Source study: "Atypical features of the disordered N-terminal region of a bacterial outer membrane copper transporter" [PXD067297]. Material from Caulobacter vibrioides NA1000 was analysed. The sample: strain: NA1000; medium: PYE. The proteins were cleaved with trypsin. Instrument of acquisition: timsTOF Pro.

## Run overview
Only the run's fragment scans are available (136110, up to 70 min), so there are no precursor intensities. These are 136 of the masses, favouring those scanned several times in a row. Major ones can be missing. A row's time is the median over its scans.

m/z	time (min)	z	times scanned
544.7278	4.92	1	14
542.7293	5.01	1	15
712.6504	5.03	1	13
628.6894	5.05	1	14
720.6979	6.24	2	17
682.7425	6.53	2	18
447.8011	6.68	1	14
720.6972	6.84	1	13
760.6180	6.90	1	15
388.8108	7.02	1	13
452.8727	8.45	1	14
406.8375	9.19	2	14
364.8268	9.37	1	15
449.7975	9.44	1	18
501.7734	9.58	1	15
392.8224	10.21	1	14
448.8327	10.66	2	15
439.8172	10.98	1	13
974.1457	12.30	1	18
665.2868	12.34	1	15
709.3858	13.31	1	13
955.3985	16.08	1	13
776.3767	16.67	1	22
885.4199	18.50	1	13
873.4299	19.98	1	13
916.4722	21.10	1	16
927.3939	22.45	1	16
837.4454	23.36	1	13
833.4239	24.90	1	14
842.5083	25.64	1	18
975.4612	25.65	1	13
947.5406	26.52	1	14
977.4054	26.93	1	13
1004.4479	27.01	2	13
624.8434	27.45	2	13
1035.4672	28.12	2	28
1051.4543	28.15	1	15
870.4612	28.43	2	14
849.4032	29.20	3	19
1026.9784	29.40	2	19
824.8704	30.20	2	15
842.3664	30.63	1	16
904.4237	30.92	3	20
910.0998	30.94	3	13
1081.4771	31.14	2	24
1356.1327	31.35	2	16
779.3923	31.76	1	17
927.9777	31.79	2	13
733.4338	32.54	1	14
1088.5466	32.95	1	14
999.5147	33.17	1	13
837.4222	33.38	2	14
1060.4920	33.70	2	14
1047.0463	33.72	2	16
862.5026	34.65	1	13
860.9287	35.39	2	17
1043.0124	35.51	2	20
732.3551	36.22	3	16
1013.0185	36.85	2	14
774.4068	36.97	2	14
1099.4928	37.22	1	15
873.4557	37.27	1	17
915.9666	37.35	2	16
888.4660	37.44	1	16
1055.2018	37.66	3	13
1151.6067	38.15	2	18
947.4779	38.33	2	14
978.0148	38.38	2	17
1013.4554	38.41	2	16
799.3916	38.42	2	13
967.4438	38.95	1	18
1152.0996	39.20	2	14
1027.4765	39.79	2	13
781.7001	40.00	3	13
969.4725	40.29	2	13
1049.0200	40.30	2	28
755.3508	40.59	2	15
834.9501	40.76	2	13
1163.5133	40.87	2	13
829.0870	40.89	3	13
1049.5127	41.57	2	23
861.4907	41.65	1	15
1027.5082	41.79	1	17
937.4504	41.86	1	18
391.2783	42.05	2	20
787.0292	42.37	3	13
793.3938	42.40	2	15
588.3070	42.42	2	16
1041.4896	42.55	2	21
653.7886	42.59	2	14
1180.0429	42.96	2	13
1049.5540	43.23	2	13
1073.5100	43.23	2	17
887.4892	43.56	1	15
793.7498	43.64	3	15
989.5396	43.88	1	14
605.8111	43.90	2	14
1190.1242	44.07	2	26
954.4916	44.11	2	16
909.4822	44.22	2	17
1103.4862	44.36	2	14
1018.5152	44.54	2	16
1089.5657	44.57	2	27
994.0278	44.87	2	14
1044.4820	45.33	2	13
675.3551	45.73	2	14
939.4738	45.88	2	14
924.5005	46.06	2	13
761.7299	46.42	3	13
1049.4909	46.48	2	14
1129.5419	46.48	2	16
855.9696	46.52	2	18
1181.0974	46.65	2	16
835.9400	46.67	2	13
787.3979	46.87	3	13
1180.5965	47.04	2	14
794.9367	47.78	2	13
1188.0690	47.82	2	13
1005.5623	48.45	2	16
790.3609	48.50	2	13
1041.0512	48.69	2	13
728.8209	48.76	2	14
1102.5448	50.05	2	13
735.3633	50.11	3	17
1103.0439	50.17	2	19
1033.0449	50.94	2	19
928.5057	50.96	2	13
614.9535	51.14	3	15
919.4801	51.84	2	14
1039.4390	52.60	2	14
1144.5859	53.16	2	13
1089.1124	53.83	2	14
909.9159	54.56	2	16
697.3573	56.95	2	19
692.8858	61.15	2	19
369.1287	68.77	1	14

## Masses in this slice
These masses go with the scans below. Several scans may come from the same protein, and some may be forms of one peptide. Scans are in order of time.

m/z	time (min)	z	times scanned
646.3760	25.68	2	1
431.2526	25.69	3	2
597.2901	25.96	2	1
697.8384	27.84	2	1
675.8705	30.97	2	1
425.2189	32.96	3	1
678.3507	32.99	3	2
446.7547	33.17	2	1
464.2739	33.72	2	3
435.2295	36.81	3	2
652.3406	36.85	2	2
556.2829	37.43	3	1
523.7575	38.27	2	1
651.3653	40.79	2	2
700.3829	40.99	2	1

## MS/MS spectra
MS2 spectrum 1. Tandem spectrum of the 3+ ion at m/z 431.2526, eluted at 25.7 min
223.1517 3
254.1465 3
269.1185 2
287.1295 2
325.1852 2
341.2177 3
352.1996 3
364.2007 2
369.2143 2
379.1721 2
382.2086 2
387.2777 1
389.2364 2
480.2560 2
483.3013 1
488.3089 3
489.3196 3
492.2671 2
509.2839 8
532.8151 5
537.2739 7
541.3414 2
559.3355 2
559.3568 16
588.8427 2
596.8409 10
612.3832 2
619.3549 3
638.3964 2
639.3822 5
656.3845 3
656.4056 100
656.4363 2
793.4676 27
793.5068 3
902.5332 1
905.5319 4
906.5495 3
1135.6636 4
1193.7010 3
Ranking:
* VGAGTLHPATVLR [99%]
Source protein: Glycine--tRNA ligase alpha subunit (glyQ, B8H516)
Labelled peaks: 387.28 y_3 | 559.36 y_5 | 656.41 y_6 | 793.47 y_7 | 906.55 y_8 | 532.82 y_10^2 | 1135.66 y_11 | 596.84 y_12^2 | 541.34 y_5-18 | 638.40 y_6-18 | 639.38 y_6-17 | 559.34 y_11-18^2 | 352.20 internal-TLH | 369.21 internal-PATV

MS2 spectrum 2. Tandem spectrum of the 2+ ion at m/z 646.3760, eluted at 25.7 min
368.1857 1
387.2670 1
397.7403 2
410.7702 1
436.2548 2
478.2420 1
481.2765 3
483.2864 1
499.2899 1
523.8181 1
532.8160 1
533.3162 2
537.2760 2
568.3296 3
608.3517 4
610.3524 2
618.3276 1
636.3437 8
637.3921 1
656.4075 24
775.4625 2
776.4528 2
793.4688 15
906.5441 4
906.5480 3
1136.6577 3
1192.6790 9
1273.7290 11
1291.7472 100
Same neutral mass as scan 1, at another charge and at about the same time. Recurring here: scan 1's y_3, y_6, y_7, y_8 and y_10^2.
Ranking:
* VGAGTLHPATVLR [99%]
Source protein: Glycine--tRNA ligase alpha subunit (glyQ, B8H516)
Labelled peaks: 387.27 y_3 | 656.41 y_6 | 793.47 y_7 | 906.55 y_8 | 532.82 y_10^2 | 568.33 y_11^2 | 1192.68 y_12 | 499.29 b_6 | 636.34 b_7 | 775.46 y_7-18 | 776.45 y_7-17 | 523.82 y_10-18^2 | 368.19 b_5-18 | 481.28 b_6-18 | 618.33 b_7-18 | 608.35 a_7 | 1291.75 precursor

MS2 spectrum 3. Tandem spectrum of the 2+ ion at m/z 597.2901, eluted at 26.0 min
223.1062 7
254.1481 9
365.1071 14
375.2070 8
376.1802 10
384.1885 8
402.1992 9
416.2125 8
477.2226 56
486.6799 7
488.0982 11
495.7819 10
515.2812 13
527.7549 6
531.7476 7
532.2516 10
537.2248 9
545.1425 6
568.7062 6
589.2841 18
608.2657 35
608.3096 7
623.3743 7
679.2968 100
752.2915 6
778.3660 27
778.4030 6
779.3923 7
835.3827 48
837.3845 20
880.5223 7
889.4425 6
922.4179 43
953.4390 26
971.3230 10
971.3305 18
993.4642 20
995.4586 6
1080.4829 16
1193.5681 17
Ranking:
* LSASGVAAC(cam)MAR [99%]
Source protein: Methyltransferase (CCNA_00558, A0A0H3C502)
Labelled peaks: 537.22 y_4 | 608.27 y_5 | 679.30 y_6 | 778.37 y_7 | 835.38 y_8 | 922.42 y_9 | 993.46 y_10 | 1080.48 y_11 | 416.21 b_5 | 515.28 b_6 | 531.75 y_11-18^2 | 254.15 b_3-18 | 1193.57 precursor

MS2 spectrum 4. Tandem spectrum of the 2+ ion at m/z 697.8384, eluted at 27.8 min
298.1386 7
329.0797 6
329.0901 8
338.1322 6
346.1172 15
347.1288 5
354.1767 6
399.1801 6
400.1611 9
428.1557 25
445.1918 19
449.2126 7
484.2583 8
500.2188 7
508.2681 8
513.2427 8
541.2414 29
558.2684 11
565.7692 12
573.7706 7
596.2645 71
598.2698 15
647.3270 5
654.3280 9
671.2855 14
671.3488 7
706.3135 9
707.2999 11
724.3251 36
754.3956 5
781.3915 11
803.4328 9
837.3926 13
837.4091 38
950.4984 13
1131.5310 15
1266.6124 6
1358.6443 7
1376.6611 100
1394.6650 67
Ranking:
* QGC(cam)VILQPHDVE [99%]
Source protein: Glycine--tRNA ligase alpha subunit (glyQ, B8H516)
Labelled peaks: 596.26 y_5 | 724.33 y_6 | 837.41 y_7 | 950.50 y_8 | 1266.61 y_11 | 346.12 b_3 | 445.19 b_4 | 558.27 b_5 | 671.35 b_6 | 706.31 y_6-18 | 707.30 y_6-17 | 329.09 b_3-17 | 428.16 b_4-17 | 541.24 b_5-17 | 654.33 b_6-17 | 781.39 b_7-18 | 1131.53 b_10-17 | 565.77 b_10-18^2 | 1394.67 precursor | 449.21 internal-PHDV

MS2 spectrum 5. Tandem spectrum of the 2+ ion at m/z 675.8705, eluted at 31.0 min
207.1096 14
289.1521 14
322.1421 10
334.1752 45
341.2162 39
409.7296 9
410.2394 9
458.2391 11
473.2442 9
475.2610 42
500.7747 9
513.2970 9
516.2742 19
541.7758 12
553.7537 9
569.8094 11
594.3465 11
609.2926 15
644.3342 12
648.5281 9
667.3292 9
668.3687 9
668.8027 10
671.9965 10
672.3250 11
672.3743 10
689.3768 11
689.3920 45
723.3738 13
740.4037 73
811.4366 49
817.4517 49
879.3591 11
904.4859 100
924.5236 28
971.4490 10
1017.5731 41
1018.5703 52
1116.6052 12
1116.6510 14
Ranking:
* YAVLSQTLQATR [99%]
Source protein: Methyltransferase (CCNA_00558, A0A0H3C502)
Labelled peaks: 475.26 y_4 | 689.39 y_6 | 817.45 y_7 | 904.49 y_8 | 1017.57 y_9 | 1116.65 y_10 | 594.35 y_11^2 | 334.18 b_3 | 458.24 y_4-17 | 672.37 y_6-17 | 500.77 y_9-17^2 | 516.27 b_5-18 | 644.33 b_6-18 | 207.11 a_2 | 1018.57 y_9 isotope

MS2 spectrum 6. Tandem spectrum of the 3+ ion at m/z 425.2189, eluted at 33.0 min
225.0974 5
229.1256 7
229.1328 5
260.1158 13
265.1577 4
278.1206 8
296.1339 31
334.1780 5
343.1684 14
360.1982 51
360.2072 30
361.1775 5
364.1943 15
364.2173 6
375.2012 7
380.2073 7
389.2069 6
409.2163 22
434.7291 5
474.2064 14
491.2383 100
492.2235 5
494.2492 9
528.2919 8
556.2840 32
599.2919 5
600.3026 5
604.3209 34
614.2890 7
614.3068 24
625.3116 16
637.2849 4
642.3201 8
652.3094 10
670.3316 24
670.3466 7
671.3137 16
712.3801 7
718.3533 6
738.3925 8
Ranking:
* ASHLFNLMNAR [99%]
Source protein: Glycine--tRNA ligase alpha subunit (glyQ, B8H516)
Labelled peaks: 360.20 y_3 | 491.24 y_4 | 604.32 y_5 | 718.35 y_6 | 296.13 b_3 | 409.22 b_4 | 556.28 b_5 | 670.33 b_6 | 229.13 y_2-17 | 343.17 y_3-17 | 474.21 y_4-17 | 278.12 b_3-18 | 652.31 b_6-18 | 528.29 a_5 | 225.10 internal-SH | 375.20 internal-LFN

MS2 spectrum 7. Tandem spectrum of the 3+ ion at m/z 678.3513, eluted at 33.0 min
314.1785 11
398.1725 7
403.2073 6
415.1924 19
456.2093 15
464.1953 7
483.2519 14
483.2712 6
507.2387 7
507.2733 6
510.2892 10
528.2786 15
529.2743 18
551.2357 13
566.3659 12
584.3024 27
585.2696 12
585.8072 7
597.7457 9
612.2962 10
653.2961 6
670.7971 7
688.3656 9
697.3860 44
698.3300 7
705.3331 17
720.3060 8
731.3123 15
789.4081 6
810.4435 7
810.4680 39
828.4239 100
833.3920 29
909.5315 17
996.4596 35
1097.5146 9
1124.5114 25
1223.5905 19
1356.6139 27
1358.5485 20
Ranking:
* LQHYYQYQVILKPNPE [99%]
Source protein: Glycine--tRNA ligase alpha subunit (glyQ, B8H516)
Labelled peaks: 456.21 y_4 | 584.30 y_5 | 697.39 y_6 | 810.47 y_7 | 909.53 y_8 | 705.33 b_5 | 833.39 b_6 | 996.46 b_7 | 1124.51 b_8 | 1223.59 b_9 | 612.30 b_9^2 | 510.29 y_9-18^2 | 464.20 internal-HYY

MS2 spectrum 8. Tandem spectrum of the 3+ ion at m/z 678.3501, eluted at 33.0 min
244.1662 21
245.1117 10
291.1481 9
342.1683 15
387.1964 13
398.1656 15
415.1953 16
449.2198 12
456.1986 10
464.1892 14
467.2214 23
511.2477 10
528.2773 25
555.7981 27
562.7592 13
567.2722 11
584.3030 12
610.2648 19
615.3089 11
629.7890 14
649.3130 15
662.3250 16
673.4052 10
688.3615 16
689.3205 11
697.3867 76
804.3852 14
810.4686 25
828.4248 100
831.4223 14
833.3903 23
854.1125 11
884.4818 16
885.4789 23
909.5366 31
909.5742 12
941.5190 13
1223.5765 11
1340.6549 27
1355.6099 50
Same precursor as scan 7 and at about the same time. Shared peaks include that scan's b_6, b_9, y_5, y_6, y_7 and y_8.
Ranking:
* LQHYYQYQVILKPNPE [90%]
Source protein: Glycine--tRNA ligase alpha subunit (glyQ, B8H516)
Labelled peaks: 245.11 y_2 | 584.30 y_5 | 697.39 y_6 | 810.47 y_7 | 909.54 y_8 | 833.39 b_6 | 562.76 b_8^2 | 1223.58 b_9 | 567.27 y_5-17 | 464.19 internal-HYY

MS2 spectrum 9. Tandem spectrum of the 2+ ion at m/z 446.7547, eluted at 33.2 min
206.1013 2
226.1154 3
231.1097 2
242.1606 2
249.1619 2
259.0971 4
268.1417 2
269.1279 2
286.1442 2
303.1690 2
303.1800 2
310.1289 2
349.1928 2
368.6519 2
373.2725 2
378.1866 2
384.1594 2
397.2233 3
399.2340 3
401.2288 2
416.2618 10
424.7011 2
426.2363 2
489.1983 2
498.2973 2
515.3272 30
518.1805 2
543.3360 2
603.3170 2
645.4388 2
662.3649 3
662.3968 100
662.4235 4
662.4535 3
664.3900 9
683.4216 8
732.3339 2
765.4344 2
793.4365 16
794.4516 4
Ranking:
* VMFVIQR [99%]
Source protein: Cobaltochelatase subunit CobS (CCNA_03115, A0A0H3CCB1)
Labelled peaks: 303.18 y_2 | 416.26 y_3 | 515.33 y_4 | 662.40 y_5 | 793.44 y_6 | 397.22 y_6^2 | 378.19 b_3 | 399.23 y_3-17 | 498.30 y_4-17

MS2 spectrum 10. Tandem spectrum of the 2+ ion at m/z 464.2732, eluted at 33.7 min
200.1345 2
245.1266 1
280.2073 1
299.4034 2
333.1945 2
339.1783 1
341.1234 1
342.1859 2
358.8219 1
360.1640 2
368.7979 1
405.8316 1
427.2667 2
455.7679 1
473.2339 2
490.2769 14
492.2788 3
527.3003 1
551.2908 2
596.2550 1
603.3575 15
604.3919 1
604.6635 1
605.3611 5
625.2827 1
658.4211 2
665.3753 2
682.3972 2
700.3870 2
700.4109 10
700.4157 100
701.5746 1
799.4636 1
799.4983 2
Ranking:
* QVPLMLAR [99%]
Source protein: Glycine--tRNA ligase alpha subunit (glyQ, B8H516)
Labelled peaks: 490.28 y_4 | 603.36 y_5 | 700.42 y_6 | 799.50 y_7 | 682.40 b_6 | 551.29 b_5-18 | 665.38 b_6-17 | 455.77 precursor-17^2 | 342.19 internal-PLM

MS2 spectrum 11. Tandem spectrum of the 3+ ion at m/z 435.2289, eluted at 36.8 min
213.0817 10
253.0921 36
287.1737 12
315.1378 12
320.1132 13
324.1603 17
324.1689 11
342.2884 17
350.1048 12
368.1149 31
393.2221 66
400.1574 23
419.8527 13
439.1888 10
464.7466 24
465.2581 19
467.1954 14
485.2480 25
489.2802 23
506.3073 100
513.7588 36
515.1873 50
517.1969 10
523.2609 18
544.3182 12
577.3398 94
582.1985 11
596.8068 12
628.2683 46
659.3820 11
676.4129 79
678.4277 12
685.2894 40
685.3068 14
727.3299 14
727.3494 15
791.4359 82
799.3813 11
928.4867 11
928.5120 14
Ranking:
* IFDHDVALAFR [99%]
Source protein: Cobaltochelatase subunit CobS (CCNA_03115, A0A0H3CCB1)
Labelled peaks: 393.22 y_3 | 506.31 y_4 | 577.34 y_5 | 676.41 y_6 | 791.44 y_7 | 928.51 y_8 | 464.75 y_8^2 | 628.27 b_5 | 727.35 b_6 | 489.28 y_4-17 | 659.38 y_6-17 | 513.76 y_9-17^2 | 253.09 internal-DH | 368.11 internal-DHD | 400.16 internal-FDH | 515.19 internal-FDHD

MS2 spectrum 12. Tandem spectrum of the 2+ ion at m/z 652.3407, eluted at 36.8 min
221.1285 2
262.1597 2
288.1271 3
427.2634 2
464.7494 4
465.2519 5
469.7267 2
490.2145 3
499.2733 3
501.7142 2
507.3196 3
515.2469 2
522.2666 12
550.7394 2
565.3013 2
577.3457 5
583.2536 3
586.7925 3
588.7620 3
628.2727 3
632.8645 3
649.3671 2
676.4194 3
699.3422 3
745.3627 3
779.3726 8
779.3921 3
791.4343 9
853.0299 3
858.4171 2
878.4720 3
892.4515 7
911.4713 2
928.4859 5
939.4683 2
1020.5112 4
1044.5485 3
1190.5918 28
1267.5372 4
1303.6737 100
Same neutral mass as scan 11, in a different charge state and at about the same time. The peaks in common include scan 11's b_5, y_5, y_6, y_7 and y_8^2.
Ranking:
* IFDHDVALAFR [99%]
Source protein: Cobaltochelatase subunit CobS (CCNA_03115, A0A0H3CCB1)
Labelled peaks: 577.35 y_5 | 676.42 y_6 | 791.43 y_7 | 928.49 y_8 | 464.75 y_8^2 | 522.27 y_9^2 | 1190.59 y_10 | 628.27 b_5 | 911.47 b_8 | 586.79 y_10-18^2 | 1303.67 precursor

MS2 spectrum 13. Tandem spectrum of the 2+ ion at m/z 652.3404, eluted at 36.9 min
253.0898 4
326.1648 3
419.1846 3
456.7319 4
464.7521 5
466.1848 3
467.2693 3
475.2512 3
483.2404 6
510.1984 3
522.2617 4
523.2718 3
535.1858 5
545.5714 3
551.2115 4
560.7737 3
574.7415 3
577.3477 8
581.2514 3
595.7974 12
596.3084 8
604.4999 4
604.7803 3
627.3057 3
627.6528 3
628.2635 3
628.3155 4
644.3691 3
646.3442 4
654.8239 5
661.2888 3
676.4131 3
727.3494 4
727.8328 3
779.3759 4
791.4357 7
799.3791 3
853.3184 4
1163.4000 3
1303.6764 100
The same precursor as scan 12 and at about the same time. Recurring here: scan 12's b_5, y_5, y_6, y_7, y_8^2 and y_9^2.
Ranking:
* IFDHDVALAFR [99%]
Source protein: Cobaltochelatase subunit CobS (CCNA_03115, A0A0H3CCB1)
Labelled peaks: 577.35 y_5 | 676.41 y_6 | 791.44 y_7 | 464.75 y_8^2 | 522.26 y_9^2 | 595.80 y_10^2 | 628.26 b_5 | 727.35 b_6 | 1303.68 precursor

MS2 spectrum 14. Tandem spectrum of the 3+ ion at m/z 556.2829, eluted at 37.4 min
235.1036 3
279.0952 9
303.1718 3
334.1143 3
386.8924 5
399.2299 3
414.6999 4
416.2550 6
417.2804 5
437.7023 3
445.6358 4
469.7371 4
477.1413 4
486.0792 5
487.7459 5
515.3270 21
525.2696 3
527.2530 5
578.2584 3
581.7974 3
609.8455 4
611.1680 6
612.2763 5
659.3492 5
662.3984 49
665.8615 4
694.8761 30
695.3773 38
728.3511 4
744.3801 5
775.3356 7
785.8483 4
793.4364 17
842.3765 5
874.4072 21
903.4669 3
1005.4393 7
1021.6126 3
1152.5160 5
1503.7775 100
Relative to scan 9, the neutral mass is about 774.33 Da heavier. Recurring here: scan 9's y_2, y_3, y_4, y_5 and y_6. Moved by the same mass: that scan's b_3 to 1152.52 (b_10 here).
Ranking:
* YDAGRPDVMFVIQR [99%]
Source protein: Cobaltochelatase subunit CobS (CCNA_03115, A0A0H3CCB1)
Labelled peaks: 303.17 y_2 | 416.26 y_3 | 515.33 y_4 | 662.40 y_5 | 793.44 y_6 | 659.35 y_11^2 | 694.88 y_12^2 | 1503.78 y_13 | 279.10 b_2 | 775.34 b_7 | 874.41 b_8 | 437.70 b_8^2 | 1005.44 b_9 | 1152.52 b_10 | 399.23 y_3-17 | 695.38 y_12^2 isotope

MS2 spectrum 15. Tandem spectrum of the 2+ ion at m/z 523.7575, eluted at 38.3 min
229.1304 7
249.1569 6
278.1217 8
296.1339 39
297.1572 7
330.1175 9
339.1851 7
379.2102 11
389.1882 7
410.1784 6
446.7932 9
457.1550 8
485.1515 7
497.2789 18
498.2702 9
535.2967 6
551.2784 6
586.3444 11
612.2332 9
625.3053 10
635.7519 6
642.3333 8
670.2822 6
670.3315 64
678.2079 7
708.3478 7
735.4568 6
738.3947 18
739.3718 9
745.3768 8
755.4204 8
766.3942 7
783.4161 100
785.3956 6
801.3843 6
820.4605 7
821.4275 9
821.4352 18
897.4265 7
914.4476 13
Ranking:
* ASHLFNLMN [95%]
Source protein: Glycine--tRNA ligase alpha subunit (glyQ, B8H516)
Labelled peaks: 296.13 b_3 | 670.33 b_6 | 783.42 b_7 | 914.45 b_8 | 278.12 b_3-18 | 766.39 b_7-17 | 897.43 b_8-17 | 642.33 a_6 | 755.42 a_7

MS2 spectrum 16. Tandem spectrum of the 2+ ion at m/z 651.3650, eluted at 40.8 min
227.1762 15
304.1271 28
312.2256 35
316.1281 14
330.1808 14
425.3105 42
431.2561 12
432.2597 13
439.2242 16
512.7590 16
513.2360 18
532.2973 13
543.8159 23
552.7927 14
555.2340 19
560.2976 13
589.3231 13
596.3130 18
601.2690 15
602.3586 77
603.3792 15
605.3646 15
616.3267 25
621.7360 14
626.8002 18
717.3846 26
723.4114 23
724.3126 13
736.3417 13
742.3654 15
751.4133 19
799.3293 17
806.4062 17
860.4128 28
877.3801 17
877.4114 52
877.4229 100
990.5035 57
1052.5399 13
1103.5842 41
Ranking:
* VVLLC(cam)DGSGLIR [90%]
Source protein: Fumarylacetoacetate hydrolase family protein (xylX, A0A0H3C4T2)
Labelled peaks: 602.36 y_6 | 717.38 y_7 | 877.42 y_8 | 990.50 y_9 | 1103.58 y_10 | 312.23 b_3 | 425.31 b_4

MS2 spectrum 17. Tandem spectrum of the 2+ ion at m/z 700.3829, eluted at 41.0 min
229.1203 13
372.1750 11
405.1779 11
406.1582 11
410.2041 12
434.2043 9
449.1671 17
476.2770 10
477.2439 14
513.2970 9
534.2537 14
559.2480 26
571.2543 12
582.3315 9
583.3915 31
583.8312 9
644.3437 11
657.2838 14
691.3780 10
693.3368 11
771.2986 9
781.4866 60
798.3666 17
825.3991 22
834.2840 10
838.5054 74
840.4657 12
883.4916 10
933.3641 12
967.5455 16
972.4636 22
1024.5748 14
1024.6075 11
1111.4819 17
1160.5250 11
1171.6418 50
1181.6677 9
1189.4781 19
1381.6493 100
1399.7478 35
Ranking:
* IDFGEGPTPVLVR [99%]
Source protein: Fumarylacetoacetate hydrolase family protein (xylX, A0A0H3C4T2)
Labelled peaks: 583.39 y_5 | 781.49 y_7 | 838.51 y_8 | 967.55 y_9 | 1024.57 y_10 | 1171.64 y_11 | 229.12 b_2 | 691.38 precursor-18^2 | 1399.75 precursor | 449.17 internal-DFGE

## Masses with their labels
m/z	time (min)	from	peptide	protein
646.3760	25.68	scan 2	VGAGTLHPATVLR	glyQ
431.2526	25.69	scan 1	VGAGTLHPATVLR	glyQ
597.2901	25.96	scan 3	LSASGVAAC(cam)MAR	Methyltransferase (A0A0H3C502)
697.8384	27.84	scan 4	QGC(cam)VILQPHDVE	glyQ
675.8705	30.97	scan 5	YAVLSQTLQATR	Methyltransferase (A0A0H3C502)
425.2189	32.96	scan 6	ASHLFNLMNAR	glyQ
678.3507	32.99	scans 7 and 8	LQHYYQYQVILKPNPE	glyQ
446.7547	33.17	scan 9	VMFVIQR	Cobaltochelatase subunit CobS (A0A0H3CCB1)
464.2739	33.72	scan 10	QVPLMLAR	glyQ
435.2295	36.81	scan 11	IFDHDVALAFR	Cobaltochelatase subunit CobS (A0A0H3CCB1)
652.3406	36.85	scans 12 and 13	IFDHDVALAFR	Cobaltochelatase subunit CobS (A0A0H3CCB1)
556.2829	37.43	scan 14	YDAGRPDVMFVIQR	Cobaltochelatase subunit CobS (A0A0H3CCB1)
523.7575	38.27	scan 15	ASHLFNLMN	glyQ
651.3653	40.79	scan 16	VVLLC(cam)DGSGLIR	xylX
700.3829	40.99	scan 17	IDFGEGPTPVLVR	xylX

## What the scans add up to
- Scans 1, 2, 4, 6, 7, 8, 10 and 15: 6 peptides of Glycine--tRNA ligase alpha subunit (glyQ, B8H516). These scans cover residues 23-47, 77-92, 231-238 and 256-266 of its 299 residues.
- Scans 3 and 5: 2 peptides of Methyltransferase (CCNA_00558, A0A0H3C502). These scans cover residues 49-60 and 83-94 of its 221 residues.
- Scans 9, 11, 12, 13 and 14: 3 peptides of Cobaltochelatase subunit CobS (CCNA_03115, A0A0H3CCB1). These scans cover residues 150-163 and 289-299 of its 336 residues.
- Scans 16 and 17: 2 peptides of Fumarylacetoacetate hydrolase family protein (xylX, A0A0H3C4T2). These scans cover residues 20-32 and 207-218 of its 384 residues.